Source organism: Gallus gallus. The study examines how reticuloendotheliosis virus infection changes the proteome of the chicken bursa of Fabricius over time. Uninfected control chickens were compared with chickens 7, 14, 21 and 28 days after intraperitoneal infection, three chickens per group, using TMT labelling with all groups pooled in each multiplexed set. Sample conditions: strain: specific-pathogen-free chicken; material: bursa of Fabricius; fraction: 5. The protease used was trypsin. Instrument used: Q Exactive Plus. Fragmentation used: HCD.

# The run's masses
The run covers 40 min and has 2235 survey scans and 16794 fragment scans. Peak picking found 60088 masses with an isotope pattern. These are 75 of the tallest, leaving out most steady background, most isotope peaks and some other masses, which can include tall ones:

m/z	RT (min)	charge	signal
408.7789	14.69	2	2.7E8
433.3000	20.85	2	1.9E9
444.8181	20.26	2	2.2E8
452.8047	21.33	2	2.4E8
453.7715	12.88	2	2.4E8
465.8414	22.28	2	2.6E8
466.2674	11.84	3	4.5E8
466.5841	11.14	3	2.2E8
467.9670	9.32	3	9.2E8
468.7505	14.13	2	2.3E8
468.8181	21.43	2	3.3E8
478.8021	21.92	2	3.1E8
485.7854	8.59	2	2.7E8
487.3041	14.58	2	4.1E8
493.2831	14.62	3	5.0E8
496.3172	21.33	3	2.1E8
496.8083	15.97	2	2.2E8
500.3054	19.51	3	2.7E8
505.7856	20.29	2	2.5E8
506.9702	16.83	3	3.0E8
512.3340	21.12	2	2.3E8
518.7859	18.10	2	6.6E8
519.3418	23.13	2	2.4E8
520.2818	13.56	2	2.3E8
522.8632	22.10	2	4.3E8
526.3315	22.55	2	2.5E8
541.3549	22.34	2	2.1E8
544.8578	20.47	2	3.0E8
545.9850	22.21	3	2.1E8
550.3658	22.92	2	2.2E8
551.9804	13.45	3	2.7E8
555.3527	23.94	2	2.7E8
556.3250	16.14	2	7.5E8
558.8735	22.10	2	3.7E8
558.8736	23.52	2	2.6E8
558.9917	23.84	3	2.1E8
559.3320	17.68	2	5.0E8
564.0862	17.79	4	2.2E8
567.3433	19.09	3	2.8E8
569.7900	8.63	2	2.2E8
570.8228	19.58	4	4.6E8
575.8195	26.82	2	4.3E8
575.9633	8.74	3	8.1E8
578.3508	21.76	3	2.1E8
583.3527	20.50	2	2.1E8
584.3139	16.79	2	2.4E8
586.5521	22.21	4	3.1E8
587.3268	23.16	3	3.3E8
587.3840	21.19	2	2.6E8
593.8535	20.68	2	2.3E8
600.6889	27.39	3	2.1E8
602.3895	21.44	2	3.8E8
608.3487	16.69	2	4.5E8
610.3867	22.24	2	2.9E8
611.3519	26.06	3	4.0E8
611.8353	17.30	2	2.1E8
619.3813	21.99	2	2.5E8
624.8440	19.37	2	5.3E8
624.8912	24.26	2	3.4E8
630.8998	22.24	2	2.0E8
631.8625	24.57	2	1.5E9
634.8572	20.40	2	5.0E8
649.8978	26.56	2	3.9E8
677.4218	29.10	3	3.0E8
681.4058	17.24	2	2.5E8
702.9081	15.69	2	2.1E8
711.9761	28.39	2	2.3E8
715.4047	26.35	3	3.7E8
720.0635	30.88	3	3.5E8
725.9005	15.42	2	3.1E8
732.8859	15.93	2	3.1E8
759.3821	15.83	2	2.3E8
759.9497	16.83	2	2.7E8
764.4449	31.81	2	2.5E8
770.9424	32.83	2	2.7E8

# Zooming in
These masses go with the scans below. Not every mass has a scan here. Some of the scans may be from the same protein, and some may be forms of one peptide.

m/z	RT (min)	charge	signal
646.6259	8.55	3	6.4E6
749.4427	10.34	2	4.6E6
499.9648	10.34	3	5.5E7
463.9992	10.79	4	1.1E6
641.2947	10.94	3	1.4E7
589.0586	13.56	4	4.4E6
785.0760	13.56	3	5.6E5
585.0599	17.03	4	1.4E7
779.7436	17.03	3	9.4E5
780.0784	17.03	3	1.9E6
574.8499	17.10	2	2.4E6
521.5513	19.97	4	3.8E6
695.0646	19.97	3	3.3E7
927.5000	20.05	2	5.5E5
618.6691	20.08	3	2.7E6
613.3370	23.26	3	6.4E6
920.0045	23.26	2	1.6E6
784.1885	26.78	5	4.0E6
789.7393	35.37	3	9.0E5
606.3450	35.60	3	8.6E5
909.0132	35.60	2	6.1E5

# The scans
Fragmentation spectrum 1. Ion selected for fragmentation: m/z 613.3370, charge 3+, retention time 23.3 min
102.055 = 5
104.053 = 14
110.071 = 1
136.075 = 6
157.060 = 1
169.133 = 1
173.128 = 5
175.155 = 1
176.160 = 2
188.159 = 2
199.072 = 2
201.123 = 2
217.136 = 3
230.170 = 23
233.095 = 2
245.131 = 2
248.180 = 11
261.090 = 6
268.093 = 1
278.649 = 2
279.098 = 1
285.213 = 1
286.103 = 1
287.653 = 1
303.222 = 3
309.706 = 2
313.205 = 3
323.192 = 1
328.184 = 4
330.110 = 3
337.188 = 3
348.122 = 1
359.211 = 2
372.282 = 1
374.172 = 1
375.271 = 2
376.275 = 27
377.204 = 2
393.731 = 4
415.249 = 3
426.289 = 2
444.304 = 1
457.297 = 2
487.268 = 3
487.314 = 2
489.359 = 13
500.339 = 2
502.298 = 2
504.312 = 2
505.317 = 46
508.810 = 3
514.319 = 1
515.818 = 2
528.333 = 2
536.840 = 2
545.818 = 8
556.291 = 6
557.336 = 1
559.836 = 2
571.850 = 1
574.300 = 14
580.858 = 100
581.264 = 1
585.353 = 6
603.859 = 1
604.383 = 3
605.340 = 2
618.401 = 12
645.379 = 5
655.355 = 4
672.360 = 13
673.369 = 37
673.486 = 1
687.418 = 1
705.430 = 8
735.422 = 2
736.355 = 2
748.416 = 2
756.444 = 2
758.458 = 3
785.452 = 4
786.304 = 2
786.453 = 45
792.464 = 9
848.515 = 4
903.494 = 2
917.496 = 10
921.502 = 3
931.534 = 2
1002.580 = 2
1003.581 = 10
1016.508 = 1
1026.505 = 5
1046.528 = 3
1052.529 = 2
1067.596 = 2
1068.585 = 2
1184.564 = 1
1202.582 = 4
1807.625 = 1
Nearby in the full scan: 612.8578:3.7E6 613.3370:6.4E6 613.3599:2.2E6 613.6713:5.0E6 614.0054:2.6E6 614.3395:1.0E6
Candidate sequences:
1. [TMT6plex]-EQSVLMESSIEK[TMT6plex]	near certain
Source protein: non-specific serine/threonine protein kinase (SRPK1, A0A8V1A1P3)
Fragment assignments: [(102.06, "immonium E"), (104.05, "immonium M"), (173.13, "internal SI-CO"), (201.12, "internal SI"), (217.14, "internal LM-CO"), (230.17, "cleaved tag"), (233.10, "internal ME-CO"), (245.13, "internal LM"), (261.09, "internal ME"), (309.71, "y3++"), (330.11, "internal MES-H2O"), (348.12, "internal MES"), (359.21, "b1+"), (374.17, "internal LME"), (376.28, "y1+"), (487.27, "b2+"), (505.32, "y2+"), (556.29, "b3-H2O+"), (574.30, "b3+"), (618.40, "y3+"), (645.38, "a4+"), (655.36, "b4-H2O+"), (673.37, "b4+"), (687.42, "y4-H2O+"), (705.43, "y4+"), (758.46, "a5+"), (786.45, "b5+"), (792.46, "y5+"), (903.49, "y6-H2O+"), (917.50, "b6+"), (921.50, "y6+"), (1046.53, "b7+"), (1202.58, "b9-H2O+")]

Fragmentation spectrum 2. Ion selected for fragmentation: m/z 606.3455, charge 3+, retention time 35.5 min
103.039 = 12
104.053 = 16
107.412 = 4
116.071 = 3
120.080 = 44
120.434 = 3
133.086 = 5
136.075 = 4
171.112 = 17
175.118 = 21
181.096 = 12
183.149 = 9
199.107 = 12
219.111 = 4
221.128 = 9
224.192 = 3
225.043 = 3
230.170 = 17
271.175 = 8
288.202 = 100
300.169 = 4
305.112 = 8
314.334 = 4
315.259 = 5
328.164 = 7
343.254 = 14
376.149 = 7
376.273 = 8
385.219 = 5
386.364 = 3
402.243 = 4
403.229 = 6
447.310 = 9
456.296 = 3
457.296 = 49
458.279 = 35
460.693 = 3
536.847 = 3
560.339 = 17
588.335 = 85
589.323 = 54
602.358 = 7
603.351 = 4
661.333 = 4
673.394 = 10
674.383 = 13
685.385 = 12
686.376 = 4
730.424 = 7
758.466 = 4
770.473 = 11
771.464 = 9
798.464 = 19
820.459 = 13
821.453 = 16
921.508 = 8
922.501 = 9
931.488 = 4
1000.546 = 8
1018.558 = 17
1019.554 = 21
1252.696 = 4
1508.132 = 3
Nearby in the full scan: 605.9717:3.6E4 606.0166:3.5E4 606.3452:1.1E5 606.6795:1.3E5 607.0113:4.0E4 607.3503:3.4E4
Candidate sequences:
1. [TMT6plex]-INMPIPTFASLN[Deamidated]LR	very likely
Source protein: Vimentin (VIM, P09654)
Fragment assignments: [(104.05, "immonium M"), (120.08, "immonium F"), (171.11, "internal PT-CO"), (175.12, "y1+"), (181.10, "internal PT-H2O"), (199.11, "internal PT"), (219.11, "internal FA"), (230.17, "cleaved tag"), (271.18, "y2-NH3+"), (288.20, "y2+"), (315.26, "a1+"), (343.25, "b1+"), (385.22, "y3-H2O+"), (403.23, "y3+"), (457.30, "b2+"), (560.34, "a3+"), (588.34, "b3+"), (603.35, "y5+"), (674.38, "y6+"), (685.39, "b4+"), (770.47, "a5+"), (798.46, "b5+"), (821.45, "y7+"), (922.50, "y8+"), (1019.55, "y9+")]

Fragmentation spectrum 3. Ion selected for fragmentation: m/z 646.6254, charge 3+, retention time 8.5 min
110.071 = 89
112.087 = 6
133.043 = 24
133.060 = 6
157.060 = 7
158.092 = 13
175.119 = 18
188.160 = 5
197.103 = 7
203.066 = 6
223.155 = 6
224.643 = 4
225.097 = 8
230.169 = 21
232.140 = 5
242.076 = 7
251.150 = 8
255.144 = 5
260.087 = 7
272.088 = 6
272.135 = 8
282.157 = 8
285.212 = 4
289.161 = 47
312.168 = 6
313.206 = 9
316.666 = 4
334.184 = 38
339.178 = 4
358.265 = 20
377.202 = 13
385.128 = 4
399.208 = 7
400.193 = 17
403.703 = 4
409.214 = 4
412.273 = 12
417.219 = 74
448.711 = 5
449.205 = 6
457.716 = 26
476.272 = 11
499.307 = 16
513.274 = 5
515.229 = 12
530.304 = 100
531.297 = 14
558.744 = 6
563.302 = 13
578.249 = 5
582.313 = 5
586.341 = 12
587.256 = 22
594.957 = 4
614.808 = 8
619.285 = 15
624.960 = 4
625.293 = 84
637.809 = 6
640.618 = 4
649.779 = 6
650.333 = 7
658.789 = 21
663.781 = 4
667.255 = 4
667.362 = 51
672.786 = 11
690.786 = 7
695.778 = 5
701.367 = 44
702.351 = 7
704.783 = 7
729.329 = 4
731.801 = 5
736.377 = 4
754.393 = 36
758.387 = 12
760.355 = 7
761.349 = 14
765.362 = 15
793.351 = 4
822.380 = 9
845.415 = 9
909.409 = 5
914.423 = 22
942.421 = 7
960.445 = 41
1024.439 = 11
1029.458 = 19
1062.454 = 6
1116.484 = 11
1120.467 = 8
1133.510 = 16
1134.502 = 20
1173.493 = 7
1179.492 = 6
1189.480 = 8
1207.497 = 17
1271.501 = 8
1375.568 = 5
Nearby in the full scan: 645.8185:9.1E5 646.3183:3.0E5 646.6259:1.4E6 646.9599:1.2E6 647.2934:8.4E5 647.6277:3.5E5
Candidate sequences:
1. [TMT6plex]-M[Oxidation]VSSDGSDC[Carbamidomethyl]SHLQGGR	near certain
Source protein: Fibrinogen alpha chain (FGA, P14448)
Fragment assignments: [(110.07, "immonium H"), (112.09, "immonium R-NH3"), (133.04, "immonium C(cam)"), (158.09, "y1-NH3+"), (175.12, "y1+"), (197.10, "internal SH-CO"), (203.07, "internal SD"), (223.16, "internal HL-CO"), (225.10, "internal SH"), (230.17, "cleaved tag"), (232.14, "y2+"), (242.08, "internal SDG-H2O"), (251.15, "internal HL"), (260.09, "internal SDG"), (272.14, "y3-NH3+"), (289.16, "y3+"), (334.18, "y6++"), (377.20, "b1+"), (385.13, "internal C[Carbamidomethyl]SH"), (399.21, "y4-H2O+"), (400.19, "y4-NH3+"), (412.27, "b2-CH4SO+"), (417.22, "y4+"), (448.71, "y8-H2O++"), (449.21, "y8-NH3++"), (457.72, "y8++"), (476.27, "b2+"), (499.31, "b3-CH4SO+"), (513.27, "y5-NH3+"), (515.23, "y9++"), (530.30, "y5+"), (558.74, "y10++"), (563.30, "b3+"), (578.25, "y11-H2O++"), (586.34, "b4-CH4SO+"), (587.26, "y11++"), (625.29, "precursor-CH4SO+++"), (640.62, "precursor-H2O+++"), (650.33, "b4+"), (667.36, "y6+"), (695.78, "b11-H2O++"), (701.37, "b5-CH4SO+"), (704.78, "b11++"), (731.80, "y14++"), (736.38, "y7-H2O+"), (754.39, "y7+"), (758.39, "b6-CH4SO+"), (765.36, "b5+"), (822.38, "b6+"), (845.42, "b7-CH4SO+"), (909.41, "b7+"), (914.42, "y8+"), (960.45, "b8-CH4SO+"), (1024.44, "b8+"), (1029.46, "y9+"), (1116.48, "y10+"), (1120.47, "b9-CH4SO+"), (1173.49, "y11+"), (1271.50, "b10+"), (1375.57, "y13+")]

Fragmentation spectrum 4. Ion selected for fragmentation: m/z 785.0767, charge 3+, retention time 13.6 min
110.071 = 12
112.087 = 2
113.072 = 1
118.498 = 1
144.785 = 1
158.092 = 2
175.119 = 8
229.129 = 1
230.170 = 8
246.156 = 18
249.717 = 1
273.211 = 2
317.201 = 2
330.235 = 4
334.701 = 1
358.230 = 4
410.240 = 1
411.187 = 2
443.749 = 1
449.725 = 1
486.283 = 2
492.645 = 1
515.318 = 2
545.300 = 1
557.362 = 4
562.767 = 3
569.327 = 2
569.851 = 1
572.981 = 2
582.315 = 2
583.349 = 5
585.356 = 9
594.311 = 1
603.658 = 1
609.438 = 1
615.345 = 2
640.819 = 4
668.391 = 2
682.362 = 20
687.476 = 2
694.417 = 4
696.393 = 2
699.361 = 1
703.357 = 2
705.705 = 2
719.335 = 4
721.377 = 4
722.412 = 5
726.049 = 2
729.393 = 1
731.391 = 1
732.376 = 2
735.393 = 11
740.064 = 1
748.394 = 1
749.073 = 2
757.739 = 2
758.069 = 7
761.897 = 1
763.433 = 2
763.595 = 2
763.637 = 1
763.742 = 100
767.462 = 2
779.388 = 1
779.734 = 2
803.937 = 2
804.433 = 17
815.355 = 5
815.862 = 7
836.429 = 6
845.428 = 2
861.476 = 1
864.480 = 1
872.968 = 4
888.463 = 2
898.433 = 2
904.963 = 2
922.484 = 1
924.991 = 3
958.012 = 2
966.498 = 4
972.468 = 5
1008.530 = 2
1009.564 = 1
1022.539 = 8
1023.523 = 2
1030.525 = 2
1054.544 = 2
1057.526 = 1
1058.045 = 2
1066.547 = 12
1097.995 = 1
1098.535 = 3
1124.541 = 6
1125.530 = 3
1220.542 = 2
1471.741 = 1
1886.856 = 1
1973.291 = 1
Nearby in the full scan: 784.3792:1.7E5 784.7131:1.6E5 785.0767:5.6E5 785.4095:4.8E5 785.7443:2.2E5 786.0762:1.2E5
Candidate sequences:
1. [TMT6plex]-QM[Oxidation]QVVLERPETDHVAEAR	near certain
Source protein: Fibrinogen alpha chain (FGA, P14448)
Fragment assignments: [(110.07, "immonium H"), (112.09, "immonium R-NH3"), (158.09, "y1-NH3+"), (175.12, "y1+"), (229.13, "y2-NH3+"), (230.17, "cleaved tag"), (246.16, "y2+"), (330.24, "a1+"), (358.23, "b1+"), (449.73, "y8++"), (545.30, "y5+"), (562.77, "y10++"), (569.33, "b3-CH4SO+"), (615.35, "b8++"), (640.82, "y11++"), (668.39, "b4-CH4SO+"), (682.36, "y6+"), (761.90, "y13++"), (763.74, "precursor-CH4SO+++"), (767.46, "b5-CH4SO+"), (779.39, "precursor-NH3+++"), (836.43, "b12++"), (898.43, "y8+"), (904.96, "b13++"), (924.99, "y16++"), (1054.54, "b16++"), (1124.54, "y10+")]

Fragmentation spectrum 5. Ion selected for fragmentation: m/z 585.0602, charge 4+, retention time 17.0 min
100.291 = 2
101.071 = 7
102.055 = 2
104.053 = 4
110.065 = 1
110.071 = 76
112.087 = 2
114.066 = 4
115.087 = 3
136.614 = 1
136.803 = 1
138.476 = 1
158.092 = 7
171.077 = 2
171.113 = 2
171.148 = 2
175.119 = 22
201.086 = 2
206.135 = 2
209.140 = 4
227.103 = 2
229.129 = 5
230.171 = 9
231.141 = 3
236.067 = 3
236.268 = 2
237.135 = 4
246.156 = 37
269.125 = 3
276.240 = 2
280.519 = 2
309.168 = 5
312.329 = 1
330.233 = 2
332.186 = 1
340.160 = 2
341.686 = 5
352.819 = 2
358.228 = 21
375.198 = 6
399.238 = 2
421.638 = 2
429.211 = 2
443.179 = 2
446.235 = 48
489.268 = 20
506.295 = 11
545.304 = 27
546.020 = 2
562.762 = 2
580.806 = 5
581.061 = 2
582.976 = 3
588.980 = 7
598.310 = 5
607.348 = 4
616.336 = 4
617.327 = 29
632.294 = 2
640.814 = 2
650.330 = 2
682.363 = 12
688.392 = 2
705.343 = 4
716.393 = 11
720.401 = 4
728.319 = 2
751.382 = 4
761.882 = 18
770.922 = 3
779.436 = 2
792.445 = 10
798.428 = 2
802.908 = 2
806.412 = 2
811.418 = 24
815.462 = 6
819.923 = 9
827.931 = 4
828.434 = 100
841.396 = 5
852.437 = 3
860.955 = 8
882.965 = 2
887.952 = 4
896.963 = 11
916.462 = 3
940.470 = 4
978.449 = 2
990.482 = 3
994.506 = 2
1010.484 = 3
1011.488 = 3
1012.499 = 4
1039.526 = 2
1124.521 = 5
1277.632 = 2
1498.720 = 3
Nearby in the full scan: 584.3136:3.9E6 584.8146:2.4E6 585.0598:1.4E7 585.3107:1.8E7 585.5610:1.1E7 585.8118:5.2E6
Relative to scan 4, this peptide measures about 16.00 Da lighter. The peaks in common include that scan's b1+, y1+, y2+, y5+, y6+, y10+, y11++ and y13++. Shifted by that mass, divided by the ion's charge: scan 4's b8++ to 607.35, b12++ to 828.43, b13++ to 896.96.
Candidate sequences:
1. [TMT6plex]-QMQVVLERPETDHVAEAR	near certain
Source protein: Fibrinogen alpha chain (FGA, P14448)
Fragment assignments: [(101.07, "immonium Q"), (102.06, "immonium E"), (104.05, "immonium M"), (110.07, "immonium H"), (112.09, "immonium R-NH3"), (158.09, "y1-NH3+"), (171.11, "internal VA"), (175.12, "y1+"), (201.09, "internal AE"), (209.14, "internal HV-CO"), (227.10, "internal PE"), (229.13, "y2-NH3+"), (230.17, "cleaved tag"), (237.14, "internal HV"), (246.16, "y2+"), (330.23, "a1+"), (341.69, "y6++"), (358.23, "b1+"), (375.20, "y3+"), (429.21, "y4-NH3+"), (443.18, "internal PETD"), (446.24, "y4+"), (489.27, "b2+"), (545.30, "y5+"), (580.81, "precursor-NH3++++"), (581.06, "precursor-NH3++++ 13C"), (598.31, "b13+++"), (607.35, "b8++"), (617.33, "b3+"), (640.81, "y11++"), (682.36, "y6+"), (705.34, "y12++"), (716.39, "b4+"), (720.40, "b10++"), (761.88, "y13++"), (770.92, "b11++"), (798.43, "b5-NH3+"), (802.91, "y14-NH3++"), (811.42, "y14++"), (815.46, "b5+"), (819.92, "b12-NH3++"), (828.43, "b12++"), (852.44, "y15-NH3++"), (860.96, "y15++"), (887.95, "b13-H2O++"), (896.96, "b13++"), (916.46, "y16-NH3++"), (1124.52, "y10+")]

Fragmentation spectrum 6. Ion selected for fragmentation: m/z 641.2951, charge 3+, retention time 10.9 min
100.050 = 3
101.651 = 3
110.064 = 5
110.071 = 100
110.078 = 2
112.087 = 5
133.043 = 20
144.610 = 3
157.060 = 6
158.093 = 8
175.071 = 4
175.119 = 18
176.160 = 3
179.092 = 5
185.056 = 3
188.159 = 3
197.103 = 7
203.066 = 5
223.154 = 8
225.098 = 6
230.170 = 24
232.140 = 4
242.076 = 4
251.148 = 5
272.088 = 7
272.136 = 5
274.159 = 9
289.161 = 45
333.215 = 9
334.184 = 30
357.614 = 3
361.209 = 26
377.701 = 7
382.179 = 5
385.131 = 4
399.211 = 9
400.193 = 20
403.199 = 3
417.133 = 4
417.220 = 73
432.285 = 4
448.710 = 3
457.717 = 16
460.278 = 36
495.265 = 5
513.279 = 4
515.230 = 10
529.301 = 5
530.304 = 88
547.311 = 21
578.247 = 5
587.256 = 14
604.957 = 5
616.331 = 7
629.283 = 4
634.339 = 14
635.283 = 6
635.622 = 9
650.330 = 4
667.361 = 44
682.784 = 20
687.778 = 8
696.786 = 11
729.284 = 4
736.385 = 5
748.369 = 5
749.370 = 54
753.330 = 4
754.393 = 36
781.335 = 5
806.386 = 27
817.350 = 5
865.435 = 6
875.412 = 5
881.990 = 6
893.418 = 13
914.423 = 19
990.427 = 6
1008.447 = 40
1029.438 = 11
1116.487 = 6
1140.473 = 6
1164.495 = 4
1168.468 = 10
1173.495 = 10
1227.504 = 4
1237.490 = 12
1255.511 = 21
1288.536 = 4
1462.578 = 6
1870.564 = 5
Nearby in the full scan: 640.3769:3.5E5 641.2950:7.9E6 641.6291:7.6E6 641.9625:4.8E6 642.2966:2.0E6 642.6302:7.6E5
Relative to scan 3, the neutral mass is about 15.99 Da lighter. The peaks in common include scan 3's y7+, y8+, y8++, y9+, y9++, y10+, y11+ and y11++. Moved by the same mass: scan 3's b1+ to 361.21, b2+ to 460.28, b3+ to 547.31, b4+ to 634.34, b5+ to 749.37.
Candidate sequences:
1. [TMT6plex]-MVSSDGSDC[Carbamidomethyl]SHLQGGR	near certain
Source protein: Fibrinogen alpha chain (FGA, P14448)
Fragment assignments: [(110.07, "immonium H"), (112.09, "immonium R-NH3"), (133.04, "immonium C(cam)"), (157.06, "internal SS-H2O"), (158.09, "y1-NH3+"), (175.07, "internal SS"), (175.12, "y1+"), (185.06, "internal SD-H2O"), (197.10, "internal SH-CO"), (203.07, "internal SD"), (223.15, "internal HL-CO"), (225.10, "internal SH"), (230.17, "cleaved tag"), (232.14, "y2+"), (251.15, "internal HL"), (272.14, "y3-NH3+"), (289.16, "y3+"), (333.22, "a1+"), (334.18, "y6++"), (361.21, "b1+"), (377.70, "y7++"), (385.13, "internal C[Carbamidomethyl]SH"), (399.21, "y4-H2O+"), (400.19, "y4-NH3+"), (417.22, "y4+"), (432.29, "a2+"), (448.71, "y8-H2O++"), (457.72, "y8++"), (460.28, "b2+"), (513.28, "y5-NH3+"), (515.23, "y9++"), (529.30, "b3-H2O+"), (530.30, "y5+"), (547.31, "b3+"), (578.25, "y11-H2O++"), (587.26, "y11++"), (616.33, "b4-H2O+"), (634.34, "b4+"), (635.28, "precursor-H2O+++"), (635.62, "precursor-NH3+++"), (650.33, "y6-NH3+"), (667.36, "y6+"), (687.78, "b11-H2O++"), (696.79, "b11++"), (736.39, "y7-H2O+"), (749.37, "b5+"), (753.33, "b12++"), (754.39, "y7+"), (781.34, "y15++"), (806.39, "b6+"), (817.35, "b13++"), (875.41, "b7-H2O+"), (893.42, "b7+"), (914.42, "y8+"), (990.43, "b8-H2O+"), (1008.45, "b8+"), (1029.44, "y9+"), (1116.49, "y10+"), (1168.47, "b9+"), (1173.50, "y11+"), (1237.49, "b10-H2O+"), (1255.51, "b10+"), (1288.54, "y12+"), (1462.58, "y14+")]

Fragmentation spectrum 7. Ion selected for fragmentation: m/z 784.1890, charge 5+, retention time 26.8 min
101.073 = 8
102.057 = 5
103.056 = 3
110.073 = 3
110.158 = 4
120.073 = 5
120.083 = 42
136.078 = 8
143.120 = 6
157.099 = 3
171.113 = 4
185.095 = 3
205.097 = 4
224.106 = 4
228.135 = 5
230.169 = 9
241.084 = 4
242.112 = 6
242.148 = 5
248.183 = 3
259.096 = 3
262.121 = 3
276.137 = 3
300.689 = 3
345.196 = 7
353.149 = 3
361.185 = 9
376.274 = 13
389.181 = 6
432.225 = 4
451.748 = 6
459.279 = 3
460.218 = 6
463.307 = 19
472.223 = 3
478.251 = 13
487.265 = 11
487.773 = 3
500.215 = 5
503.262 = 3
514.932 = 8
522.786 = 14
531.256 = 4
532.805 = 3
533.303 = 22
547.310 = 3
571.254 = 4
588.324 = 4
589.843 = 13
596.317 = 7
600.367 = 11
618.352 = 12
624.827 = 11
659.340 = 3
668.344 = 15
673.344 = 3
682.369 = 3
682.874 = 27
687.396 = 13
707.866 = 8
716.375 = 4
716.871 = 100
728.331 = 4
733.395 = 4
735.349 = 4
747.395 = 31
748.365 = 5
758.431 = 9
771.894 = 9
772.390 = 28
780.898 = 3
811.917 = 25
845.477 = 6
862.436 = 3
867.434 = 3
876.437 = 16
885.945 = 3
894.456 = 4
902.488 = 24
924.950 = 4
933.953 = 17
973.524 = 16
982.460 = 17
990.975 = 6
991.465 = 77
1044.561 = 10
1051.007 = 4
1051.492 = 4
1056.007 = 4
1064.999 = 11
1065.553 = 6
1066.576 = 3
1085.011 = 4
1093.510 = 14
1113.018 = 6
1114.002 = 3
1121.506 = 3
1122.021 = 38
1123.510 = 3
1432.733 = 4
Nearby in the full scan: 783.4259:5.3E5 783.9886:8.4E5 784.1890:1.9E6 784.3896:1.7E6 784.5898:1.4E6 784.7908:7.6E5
Candidate sequences:
1. [TMT6plex]-DK[TMT6plex]FTDLGEEEEDDFGGLQPSGFAAGSASHSK[TMT6plex] via the M+1 peak	near certain
Source protein: Fibrinogen alpha chain (FGA, P14448)
Fragment assignments: [(110.07, "immonium H"), (120.08, "immonium F"), (171.11, "internal LG"), (205.10, "internal FG"), (228.14, "internal GGL"), (230.17, "cleaved tag"), (242.11, "internal PSG"), (242.15, "internal LQ"), (300.69, "y3++"), (345.20, "b1+"), (376.27, "y1+"), (389.18, "internal PSGF"), (451.75, "y7++"), (460.22, "internal PSGFA"), (463.31, "y2+"), (478.25, "y13+++"), (487.27, "y8++"), (522.79, "y9++"), (531.26, "internal PSGFAA"), (533.30, "b5++"), (589.84, "b6++"), (596.32, "y10++"), (600.37, "y3+"), (618.35, "b7++"), (624.83, "y11++"), (659.34, "y12-H2O++"), (668.34, "y12++"), (682.87, "b8++"), (687.40, "y4+"), (707.87, "y13-H2O++"), (716.87, "y13++"), (747.40, "b9++"), (758.43, "y5+"), (771.89, "y14-H2O++"), (772.39, "y14-NH3++"), (780.90, "y14++"), (811.92, "b10++"), (867.43, "b11-H2O++"), (876.44, "b11++"), (885.95, "y17-NH3++"), (894.46, "y17++"), (902.49, "y7+"), (924.95, "b12-H2O++"), (933.95, "b12++"), (973.52, "y8+"), (982.46, "b13-H2O++"), (991.47, "b13++"), (1044.56, "y9+"), (1065.00, "b14++"), (1093.51, "b15++"), (1113.02, "b16-H2O++"), (1122.02, "b16++"), (1432.73, "y13+")]

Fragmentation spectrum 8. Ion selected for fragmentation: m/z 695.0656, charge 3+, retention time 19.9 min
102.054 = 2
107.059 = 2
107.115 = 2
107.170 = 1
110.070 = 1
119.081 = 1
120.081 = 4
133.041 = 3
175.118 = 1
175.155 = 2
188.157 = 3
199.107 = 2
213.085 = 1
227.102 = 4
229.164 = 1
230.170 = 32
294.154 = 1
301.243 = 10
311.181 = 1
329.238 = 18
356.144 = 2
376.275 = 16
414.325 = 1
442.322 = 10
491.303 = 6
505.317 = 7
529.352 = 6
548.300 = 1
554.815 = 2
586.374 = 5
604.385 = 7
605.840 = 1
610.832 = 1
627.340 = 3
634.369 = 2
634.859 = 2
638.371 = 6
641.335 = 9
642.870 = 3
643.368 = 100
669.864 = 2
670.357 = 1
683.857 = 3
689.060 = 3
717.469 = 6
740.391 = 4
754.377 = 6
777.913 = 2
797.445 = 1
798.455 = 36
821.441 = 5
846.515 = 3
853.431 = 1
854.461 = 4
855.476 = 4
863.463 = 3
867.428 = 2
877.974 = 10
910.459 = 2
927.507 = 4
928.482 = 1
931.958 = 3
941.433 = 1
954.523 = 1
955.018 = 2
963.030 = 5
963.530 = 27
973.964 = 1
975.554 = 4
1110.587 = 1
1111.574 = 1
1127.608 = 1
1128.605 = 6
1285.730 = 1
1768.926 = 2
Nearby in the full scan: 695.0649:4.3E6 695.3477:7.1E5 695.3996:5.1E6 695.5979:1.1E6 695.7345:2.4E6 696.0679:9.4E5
Candidate sequences:
1. [TMT6plex]-VISGPDGPREEIVEK[TMT6plex]	near certain
Source protein: Fibrinogen alpha chain (FGA, P14448)
Fragment assignments: [(102.05, "immonium E"), (213.09, "internal PD"), (230.17, "cleaved tag"), (301.24, "a1+"), (311.18, "internal GPR"), (329.24, "b1+"), (376.28, "y1+"), (414.33, "a2+"), (442.32, "b2+"), (505.32, "y2+"), (529.35, "b3+"), (554.82, "b9++"), (586.37, "b4+"), (604.39, "y3+"), (610.83, "b10-NH3++"), (634.37, "y9-H2O++"), (634.86, "y9-NH3++"), (643.37, "y9++"), (683.86, "b11++"), (689.06, "precursor-H2O+++"), (717.47, "y4+"), (777.91, "y12++"), (798.46, "b6+"), (821.44, "y13++"), (846.52, "y5+"), (854.46, "b14++"), (855.48, "b7+"), (877.97, "y14++"), (975.55, "y6+"), (1285.73, "y9+")]

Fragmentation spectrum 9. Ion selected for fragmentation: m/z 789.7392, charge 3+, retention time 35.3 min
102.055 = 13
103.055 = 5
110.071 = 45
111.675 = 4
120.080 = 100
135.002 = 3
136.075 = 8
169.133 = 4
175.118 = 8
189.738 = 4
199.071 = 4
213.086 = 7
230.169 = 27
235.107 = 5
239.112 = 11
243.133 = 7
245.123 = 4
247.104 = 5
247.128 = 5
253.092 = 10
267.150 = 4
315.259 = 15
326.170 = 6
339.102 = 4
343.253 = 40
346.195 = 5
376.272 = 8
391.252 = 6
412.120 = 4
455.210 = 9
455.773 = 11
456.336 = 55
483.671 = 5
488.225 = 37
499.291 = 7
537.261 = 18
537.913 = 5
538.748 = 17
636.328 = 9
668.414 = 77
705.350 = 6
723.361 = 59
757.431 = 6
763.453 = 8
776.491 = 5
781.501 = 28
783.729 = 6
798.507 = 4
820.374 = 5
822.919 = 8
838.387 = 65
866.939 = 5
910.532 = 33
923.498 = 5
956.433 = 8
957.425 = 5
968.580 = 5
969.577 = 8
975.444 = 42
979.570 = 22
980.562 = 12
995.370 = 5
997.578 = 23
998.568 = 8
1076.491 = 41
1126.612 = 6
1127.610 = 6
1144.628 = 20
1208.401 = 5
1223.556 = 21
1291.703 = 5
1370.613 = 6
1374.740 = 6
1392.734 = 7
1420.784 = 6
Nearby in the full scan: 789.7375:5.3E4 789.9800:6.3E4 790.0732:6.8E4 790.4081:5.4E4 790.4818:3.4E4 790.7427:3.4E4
Candidate sequences:
1. [TMT6plex]-LLPDLESFFTHDSVSTSSR	near certain
Source protein: Fibrinogen alpha chain (FGA, P14448)
Fragment assignments: [(102.06, "immonium E"), (110.07, "immonium H"), (120.08, "immonium F"), (175.12, "y1+"), (213.09, "internal PD"), (230.17, "cleaved tag"), (235.11, "internal SF"), (239.11, "internal TH"), (243.13, "internal LE"), (245.12, "y2-NH3+"), (253.09, "internal HD"), (315.26, "a1+"), (326.17, "internal LPD"), (343.25, "b1+"), (455.21, "internal PDLE"), (456.34, "b2+"), (488.23, "y9++"), (537.26, "y5+"), (538.75, "y10++"), (636.33, "y6+"), (668.41, "b4+"), (705.35, "y7-H2O+"), (723.36, "y7+"), (781.50, "b5+"), (783.73, "precursor-H2O+++"), (820.37, "y8-H2O+"), (822.92, "b12++"), (838.39, "y8+"), (910.53, "b6+"), (956.43, "y17++"), (957.43, "y9-H2O+"), (969.58, "a7+"), (975.44, "y9+"), (979.57, "b7-H2O+"), (997.58, "b7+"), (1076.49, "y10+"), (1144.63, "b8+"), (1223.56, "y11+"), (1291.70, "b9+"), (1370.61, "y12+"), (1374.74, "b10-H2O+")]

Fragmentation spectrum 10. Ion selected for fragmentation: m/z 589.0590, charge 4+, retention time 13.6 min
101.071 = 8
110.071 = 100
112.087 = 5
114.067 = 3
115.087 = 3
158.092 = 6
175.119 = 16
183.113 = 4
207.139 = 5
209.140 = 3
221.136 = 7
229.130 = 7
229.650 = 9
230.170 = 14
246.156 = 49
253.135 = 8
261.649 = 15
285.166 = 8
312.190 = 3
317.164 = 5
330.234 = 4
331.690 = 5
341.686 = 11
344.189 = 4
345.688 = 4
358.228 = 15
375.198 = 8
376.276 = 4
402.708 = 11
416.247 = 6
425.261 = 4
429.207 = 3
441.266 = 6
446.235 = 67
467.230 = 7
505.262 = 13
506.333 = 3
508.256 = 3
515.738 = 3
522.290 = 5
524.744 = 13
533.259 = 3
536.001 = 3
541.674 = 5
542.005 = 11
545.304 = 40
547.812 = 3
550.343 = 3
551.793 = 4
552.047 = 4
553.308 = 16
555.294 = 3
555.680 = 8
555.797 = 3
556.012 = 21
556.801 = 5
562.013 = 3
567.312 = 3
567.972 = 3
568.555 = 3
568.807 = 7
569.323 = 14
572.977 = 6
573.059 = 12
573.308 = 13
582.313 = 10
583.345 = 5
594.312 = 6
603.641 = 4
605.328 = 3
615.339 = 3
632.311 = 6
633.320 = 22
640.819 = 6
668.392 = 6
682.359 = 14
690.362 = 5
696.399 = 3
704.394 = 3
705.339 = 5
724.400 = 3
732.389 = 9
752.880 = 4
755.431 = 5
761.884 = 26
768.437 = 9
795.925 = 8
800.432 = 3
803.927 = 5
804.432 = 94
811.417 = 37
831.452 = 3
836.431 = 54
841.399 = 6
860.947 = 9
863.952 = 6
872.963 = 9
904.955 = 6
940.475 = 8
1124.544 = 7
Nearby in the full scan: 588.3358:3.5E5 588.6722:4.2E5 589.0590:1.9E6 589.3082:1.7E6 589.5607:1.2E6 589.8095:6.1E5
Same neutral mass as scan 4, at another charge and at about the same time. Shared peaks include that scan's b12++, b13++, y1+, y2+, y5+, y6+, y11++ and y13++.
Candidate sequences:
1. [TMT6plex]-QM[Oxidation]QVVLERPETDHVAEAR	near certain
Source protein: Fibrinogen alpha chain (FGA, P14448)
Fragment assignments: [(101.07, "immonium Q"), (110.07, "immonium H"), (112.09, "immonium R-NH3"), (158.09, "y1-NH3+"), (175.12, "y1+"), (229.13, "y2-NH3+"), (230.17, "cleaved tag"), (246.16, "y2+"), (330.23, "a1+"), (341.69, "y6++"), (358.23, "b1+"), (375.20, "y3+"), (429.21, "y4-NH3+"), (441.27, "b2-CH4SO+"), (446.24, "y4+"), (505.26, "b2+"), (508.26, "y13+++"), (545.30, "y5+"), (569.32, "b3-CH4SO+"), (573.06, "precursor-CH4SO++++"), (573.31, "precursor-CH4SO++++ 13C"), (603.64, "b13+++"), (605.33, "a3+"), (615.34, "b8++"), (632.31, "y11-NH3++"), (633.32, "b3+"), (640.82, "y11++"), (668.39, "b4-CH4SO+"), (682.36, "y6+"), (704.39, "a4+"), (705.34, "y12++"), (732.39, "b4+"), (752.88, "y13-H2O++"), (761.88, "y13++"), (811.42, "y14++"), (831.45, "b5+"), (836.43, "b12++"), (860.95, "y15++"), (904.96, "b13++")]

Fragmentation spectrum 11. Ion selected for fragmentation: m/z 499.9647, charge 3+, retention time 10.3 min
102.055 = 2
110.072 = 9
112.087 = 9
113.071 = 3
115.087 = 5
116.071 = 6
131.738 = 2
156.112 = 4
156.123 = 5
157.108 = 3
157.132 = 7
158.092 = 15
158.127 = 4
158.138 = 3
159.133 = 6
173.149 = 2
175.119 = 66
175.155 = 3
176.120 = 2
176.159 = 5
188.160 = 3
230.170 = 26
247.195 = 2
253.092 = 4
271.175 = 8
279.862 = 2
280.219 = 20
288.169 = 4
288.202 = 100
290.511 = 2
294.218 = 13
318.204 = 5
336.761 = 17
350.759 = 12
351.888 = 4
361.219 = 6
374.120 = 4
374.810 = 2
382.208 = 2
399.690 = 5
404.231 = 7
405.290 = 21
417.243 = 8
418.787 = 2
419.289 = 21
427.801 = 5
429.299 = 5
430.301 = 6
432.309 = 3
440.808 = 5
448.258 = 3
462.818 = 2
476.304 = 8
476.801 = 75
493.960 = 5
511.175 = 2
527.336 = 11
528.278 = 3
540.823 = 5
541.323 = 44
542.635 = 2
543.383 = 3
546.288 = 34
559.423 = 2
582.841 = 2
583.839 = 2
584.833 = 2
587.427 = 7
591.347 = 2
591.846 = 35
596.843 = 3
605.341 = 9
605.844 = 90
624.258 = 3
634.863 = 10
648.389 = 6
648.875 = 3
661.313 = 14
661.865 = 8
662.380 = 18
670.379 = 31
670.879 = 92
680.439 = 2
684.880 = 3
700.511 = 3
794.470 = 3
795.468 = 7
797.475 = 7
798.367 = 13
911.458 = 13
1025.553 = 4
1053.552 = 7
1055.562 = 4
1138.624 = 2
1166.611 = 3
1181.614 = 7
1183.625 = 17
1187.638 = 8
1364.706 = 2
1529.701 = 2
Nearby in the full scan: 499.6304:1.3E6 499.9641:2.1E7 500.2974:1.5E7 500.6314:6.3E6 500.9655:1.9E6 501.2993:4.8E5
Candidate sequences:
1. [TMT6plex]-K[TMT6plex]LHDEEIR	near certain
Source protein: Vimentin (VIM, P09654)
Fragment assignments: [(102.06, "immonium E"), (110.07, "immonium H"), (112.09, "immonium R-NH3"), (157.11, "y1-H2O+"), (158.09, "y1-NH3+"), (175.12, "y1+"), (176.12, "y1+ 13C"), (230.17, "cleaved tag"), (253.09, "internal HD"), (271.18, "y2-NH3+"), (288.20, "y2+"), (294.22, "b1++"), (350.76, "b2++"), (374.12, "internal DEE"), (399.69, "y6++"), (417.24, "y3+"), (419.29, "b3++"), (476.80, "b4++"), (493.96, "precursor-H2O+++"), (511.18, "internal HDEE"), (528.28, "y4-H2O+"), (541.32, "b5++"), (546.29, "y4+"), (587.43, "b1+"), (596.84, "b6-H2O++"), (605.84, "b6++"), (661.31, "y5+"), (662.38, "b7++"), (700.51, "b2+"), (798.37, "y6+"), (911.46, "y7+")]

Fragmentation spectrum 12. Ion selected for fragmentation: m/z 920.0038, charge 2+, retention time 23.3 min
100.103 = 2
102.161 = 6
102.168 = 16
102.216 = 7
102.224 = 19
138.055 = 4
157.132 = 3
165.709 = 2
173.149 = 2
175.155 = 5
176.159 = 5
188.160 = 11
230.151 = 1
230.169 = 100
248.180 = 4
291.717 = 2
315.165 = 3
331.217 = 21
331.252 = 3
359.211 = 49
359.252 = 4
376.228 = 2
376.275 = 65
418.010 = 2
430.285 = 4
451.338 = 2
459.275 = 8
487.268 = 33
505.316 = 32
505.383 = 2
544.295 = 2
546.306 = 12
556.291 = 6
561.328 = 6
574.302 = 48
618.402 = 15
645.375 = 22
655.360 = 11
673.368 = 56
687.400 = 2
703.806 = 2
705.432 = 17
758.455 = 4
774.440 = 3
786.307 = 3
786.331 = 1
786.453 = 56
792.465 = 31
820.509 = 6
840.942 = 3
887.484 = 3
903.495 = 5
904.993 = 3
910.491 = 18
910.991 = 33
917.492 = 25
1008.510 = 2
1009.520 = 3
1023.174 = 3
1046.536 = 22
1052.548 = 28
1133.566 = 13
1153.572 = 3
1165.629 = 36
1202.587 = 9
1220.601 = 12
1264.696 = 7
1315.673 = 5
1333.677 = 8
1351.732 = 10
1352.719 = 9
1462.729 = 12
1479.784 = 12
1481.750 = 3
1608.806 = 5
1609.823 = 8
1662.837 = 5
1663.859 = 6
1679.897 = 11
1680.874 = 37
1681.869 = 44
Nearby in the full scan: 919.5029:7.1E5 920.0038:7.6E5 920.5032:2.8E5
Candidate sequences:
1. [TMT6plex]-EQSVLMESSIEK[TMT6plex] via the M+1 peak	near certain
Source protein: non-specific serine/threonine protein kinase (SRPK1, A0A8V1A1P3)
Fragment assignments: [(230.17, "cleaved tag"), (315.17, "internal QSV"), (331.22, "a1+"), (359.21, "b1+"), (359.25, "y1-NH3+"), (376.28, "y1+"), (459.28, "a2+"), (487.27, "b2+"), (505.32, "y2+"), (546.31, "a3+"), (556.29, "b3-H2O+"), (574.30, "b3+"), (618.40, "y3+"), (645.38, "a4+"), (655.36, "b4-H2O+"), (673.37, "b4+"), (705.43, "y4+"), (758.46, "a5+"), (786.45, "b5+"), (792.47, "y5+"), (903.50, "y6-H2O+"), (910.49, "precursor-H2O++"), (910.99, "precursor-NH3++"), (917.49, "b6+"), (1046.54, "b7+"), (1052.55, "y7+"), (1133.57, "b8+"), (1165.63, "y8+"), (1202.59, "b9-H2O+"), (1220.60, "b9+"), (1264.70, "y9+"), (1315.67, "b10-H2O+"), (1333.68, "b10+"), (1351.73, "y10+"), (1462.73, "b11+"), (1479.78, "y11+")]

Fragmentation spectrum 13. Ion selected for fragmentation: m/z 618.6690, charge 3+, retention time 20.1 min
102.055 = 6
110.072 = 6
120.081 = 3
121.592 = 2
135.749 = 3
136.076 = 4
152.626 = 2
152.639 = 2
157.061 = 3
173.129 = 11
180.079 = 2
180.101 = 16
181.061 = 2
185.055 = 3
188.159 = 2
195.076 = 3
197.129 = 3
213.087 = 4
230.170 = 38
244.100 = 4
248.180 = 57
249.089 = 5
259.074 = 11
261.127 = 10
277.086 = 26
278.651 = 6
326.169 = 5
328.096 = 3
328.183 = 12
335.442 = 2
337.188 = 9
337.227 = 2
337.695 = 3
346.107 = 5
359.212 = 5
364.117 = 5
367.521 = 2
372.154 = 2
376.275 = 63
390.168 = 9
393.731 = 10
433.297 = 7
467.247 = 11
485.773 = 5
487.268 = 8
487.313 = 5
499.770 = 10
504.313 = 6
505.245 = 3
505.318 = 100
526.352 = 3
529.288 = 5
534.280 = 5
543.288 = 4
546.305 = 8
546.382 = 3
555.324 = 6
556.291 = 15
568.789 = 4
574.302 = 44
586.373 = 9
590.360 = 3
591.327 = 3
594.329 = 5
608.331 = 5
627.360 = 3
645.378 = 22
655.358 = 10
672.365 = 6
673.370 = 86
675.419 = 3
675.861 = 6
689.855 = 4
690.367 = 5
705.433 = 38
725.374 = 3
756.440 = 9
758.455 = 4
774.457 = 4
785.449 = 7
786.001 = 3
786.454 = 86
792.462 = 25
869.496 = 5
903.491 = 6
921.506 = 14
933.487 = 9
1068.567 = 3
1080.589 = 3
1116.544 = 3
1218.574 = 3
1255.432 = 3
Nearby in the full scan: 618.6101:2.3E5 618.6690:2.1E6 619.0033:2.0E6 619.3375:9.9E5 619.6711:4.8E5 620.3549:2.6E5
Compared with scan 1, this peptide measures about 16.00 Da heavier. Shared peaks include scan 1's b3+, b4+, b5+, y1+, y2+, y4+, y5+ and y6+. Moved by the same mass: scan 1's b6+ to 933.49.
Candidate sequences:
1. [TMT6plex]-EQSVLM[Oxidation]ESSIEK[TMT6plex]	near certain
Source protein: non-specific serine/threonine protein kinase (SRPK1, A0A8V1A1P3)
Fragment assignments: [(102.06, "immonium E"), (230.17, "cleaved tag"), (249.09, "internal M[Oxidation]E-CO"), (259.07, "internal M[Oxidation]E-H2O"), (261.13, "internal LM[Oxidation]"), (277.09, "internal M[Oxidation]E"), (346.11, "internal M[Oxidation]ES-H2O"), (359.21, "b1+"), (364.12, "internal M[Oxidation]ES"), (376.28, "y1+"), (390.17, "internal LM[Oxidation]E"), (487.27, "b2+"), (505.32, "y2+"), (546.31, "a3+"), (556.29, "b3-H2O+"), (574.30, "b3+"), (645.38, "a4+"), (655.36, "b4-H2O+"), (673.37, "b4+"), (705.43, "y4+"), (758.46, "a5+"), (774.46, "y5-H2O+"), (786.45, "b5+"), (792.46, "y5+"), (869.50, "b6-CH4SO+"), (903.49, "y6-H2O+"), (921.51, "y6+"), (933.49, "b6+"), (1218.57, "b9-H2O+")]

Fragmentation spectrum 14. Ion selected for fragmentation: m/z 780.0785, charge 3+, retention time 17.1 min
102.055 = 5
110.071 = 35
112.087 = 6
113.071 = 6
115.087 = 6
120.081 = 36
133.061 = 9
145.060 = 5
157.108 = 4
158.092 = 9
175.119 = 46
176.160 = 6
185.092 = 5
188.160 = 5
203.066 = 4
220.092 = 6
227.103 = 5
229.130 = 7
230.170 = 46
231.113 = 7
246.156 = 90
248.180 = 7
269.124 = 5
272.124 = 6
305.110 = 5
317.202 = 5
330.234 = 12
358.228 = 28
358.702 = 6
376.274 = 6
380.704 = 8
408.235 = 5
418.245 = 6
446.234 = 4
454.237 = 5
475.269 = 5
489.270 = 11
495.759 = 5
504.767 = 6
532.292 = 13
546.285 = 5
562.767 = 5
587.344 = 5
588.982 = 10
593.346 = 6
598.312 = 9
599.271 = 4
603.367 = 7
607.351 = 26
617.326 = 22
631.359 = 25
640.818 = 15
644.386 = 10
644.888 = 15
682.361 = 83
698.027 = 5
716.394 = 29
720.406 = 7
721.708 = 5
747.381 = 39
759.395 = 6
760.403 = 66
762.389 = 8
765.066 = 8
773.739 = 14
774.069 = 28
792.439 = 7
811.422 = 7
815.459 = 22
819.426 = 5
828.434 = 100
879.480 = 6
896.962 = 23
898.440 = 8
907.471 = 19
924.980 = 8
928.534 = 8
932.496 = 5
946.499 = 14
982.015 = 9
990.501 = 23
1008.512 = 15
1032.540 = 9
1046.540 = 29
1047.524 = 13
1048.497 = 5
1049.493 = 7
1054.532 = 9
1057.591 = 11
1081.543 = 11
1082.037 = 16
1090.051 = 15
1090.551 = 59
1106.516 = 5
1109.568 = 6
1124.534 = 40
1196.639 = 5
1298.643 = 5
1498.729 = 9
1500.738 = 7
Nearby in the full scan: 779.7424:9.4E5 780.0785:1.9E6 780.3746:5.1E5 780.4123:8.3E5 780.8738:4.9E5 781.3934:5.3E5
Candidate sequences:
1. [TMT6plex]-QMQVVLERPETDHVAEAR via the M+1 peak	near certain
Source protein: Fibrinogen alpha chain (FGA, P14448)
Fragment assignments: [(102.06, "immonium E"), (110.07, "immonium H"), (112.09, "immonium R-NH3"), (157.11, "y1-H2O+"), (158.09, "y1-NH3+"), (175.12, "y1+"), (227.10, "internal PE"), (229.13, "y2-NH3+"), (230.17, "cleaved tag"), (246.16, "y2+"), (272.12, "internal AEA"), (330.23, "a1+"), (358.23, "b1+"), (446.23, "y4+"), (489.27, "b2+"), (562.77, "y10++"), (607.35, "b8++"), (617.33, "b3+"), (640.82, "y11++"), (682.36, "y6+"), (716.39, "b4+"), (720.41, "b10++"), (773.74, "precursor-H2O+++"), (774.07, "precursor-NH3+++"), (811.42, "y14++"), (815.46, "b5+"), (819.43, "b12-H2O++"), (828.43, "b12++"), (896.96, "b13++"), (898.44, "y8+"), (924.98, "y16++"), (946.50, "b14++"), (982.02, "b15++"), (990.50, "y17++"), (1046.54, "b16++"), (1057.59, "b7+"), (1106.52, "y10-H2O+"), (1124.53, "y10+")]

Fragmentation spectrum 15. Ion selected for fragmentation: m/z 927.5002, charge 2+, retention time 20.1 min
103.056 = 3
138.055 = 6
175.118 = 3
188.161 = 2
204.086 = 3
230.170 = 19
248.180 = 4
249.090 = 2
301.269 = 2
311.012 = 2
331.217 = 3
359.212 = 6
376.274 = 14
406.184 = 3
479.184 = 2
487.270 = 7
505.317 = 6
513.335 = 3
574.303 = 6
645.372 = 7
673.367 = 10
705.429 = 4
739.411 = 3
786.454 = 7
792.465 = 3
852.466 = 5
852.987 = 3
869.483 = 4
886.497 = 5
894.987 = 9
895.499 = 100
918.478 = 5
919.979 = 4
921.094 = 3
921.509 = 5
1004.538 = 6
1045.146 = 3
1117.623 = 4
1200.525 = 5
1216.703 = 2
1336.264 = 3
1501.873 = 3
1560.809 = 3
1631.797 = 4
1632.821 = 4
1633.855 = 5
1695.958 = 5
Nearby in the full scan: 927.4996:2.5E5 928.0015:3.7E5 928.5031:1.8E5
Same neutral mass as scan 13, in a different charge state and at about the same time. The peaks in common include scan 13's b3+, b4+, b5+, y1+, y2+, y4+, y5+ and y6+.
Candidate sequences:
1. [TMT6plex]-EQSVLM[Oxidation]ESSIEK[TMT6plex]	near certain
Source protein: non-specific serine/threonine protein kinase (SRPK1, A0A8V1A1P3)
Fragment assignments: [(230.17, "cleaved tag"), (331.22, "a1+"), (359.21, "b1+"), (376.27, "y1+"), (487.27, "b2+"), (505.32, "y2+"), (574.30, "b3+"), (645.37, "a4+"), (673.37, "b4+"), (705.43, "y4+"), (786.45, "b5+"), (792.47, "y5+"), (895.50, "precursor-CH4SO++"), (921.51, "y6+"), (1004.54, "y7-CH4SO+"), (1117.62, "y8-CH4SO+"), (1216.70, "y9-CH4SO+")]

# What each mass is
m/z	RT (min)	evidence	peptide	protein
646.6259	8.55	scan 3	[TMT6plex]-M[Oxidation]VSSDGSDC[Carbamidomethyl]SHLQGGR	FGA
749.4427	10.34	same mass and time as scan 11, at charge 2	[TMT6plex]-K[TMT6plex]LHDEEIR	VIM
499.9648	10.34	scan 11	[TMT6plex]-K[TMT6plex]LHDEEIR	VIM
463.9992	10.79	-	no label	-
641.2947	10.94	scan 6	[TMT6plex]-MVSSDGSDC[Carbamidomethyl]SHLQGGR	FGA
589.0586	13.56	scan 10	[TMT6plex]-QM[Oxidation]QVVLERPETDHVAEAR	FGA
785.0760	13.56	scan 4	[TMT6plex]-QM[Oxidation]QVVLERPETDHVAEAR	FGA
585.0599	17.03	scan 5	[TMT6plex]-QMQVVLERPETDHVAEAR	FGA
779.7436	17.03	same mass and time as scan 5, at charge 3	[TMT6plex]-QMQVVLERPETDHVAEAR	FGA
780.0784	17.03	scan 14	[TMT6plex]-QMQVVLERPETDHVAEAR via the M+1 peak	FGA
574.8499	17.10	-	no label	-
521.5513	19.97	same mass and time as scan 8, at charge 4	[TMT6plex]-VISGPDGPREEIVEK[TMT6plex]	FGA
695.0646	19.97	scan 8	[TMT6plex]-VISGPDGPREEIVEK[TMT6plex]	FGA
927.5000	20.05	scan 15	[TMT6plex]-EQSVLM[Oxidation]ESSIEK[TMT6plex]	SRPK1
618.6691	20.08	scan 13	[TMT6plex]-EQSVLM[Oxidation]ESSIEK[TMT6plex]	SRPK1
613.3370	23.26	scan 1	[TMT6plex]-EQSVLMESSIEK[TMT6plex]	SRPK1
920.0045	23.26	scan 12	[TMT6plex]-EQSVLMESSIEK[TMT6plex] via the M+1 peak	SRPK1
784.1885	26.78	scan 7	[TMT6plex]-DK[TMT6plex]FTDLGEEEEDDFGGLQPSGFAAGSASHSK[TMT6plex] via the M+1 peak	FGA
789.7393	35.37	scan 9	[TMT6plex]-LLPDLESFFTHDSVSTSSR	FGA
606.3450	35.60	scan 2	[TMT6plex]-INMPIPTFASLN[Deamidated]LR	VIM
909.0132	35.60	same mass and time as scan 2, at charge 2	[TMT6plex]-INMPIPTFASLN[Deamidated]LR	VIM

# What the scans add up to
- Scans 2 and 11: 2 peptides of Vimentin (VIM, P09654). These scans cover residues 230-237 and 405-418 of its 460 residues.
- Scans 3, 4, 5, 6, 7, 8, 9, 10 and 14: 5 peptides of Fibrinogen alpha chain (FGA, P14448). These scans cover residues 257-274, 318-348, 367-385 and 410-440 of its 741 residues.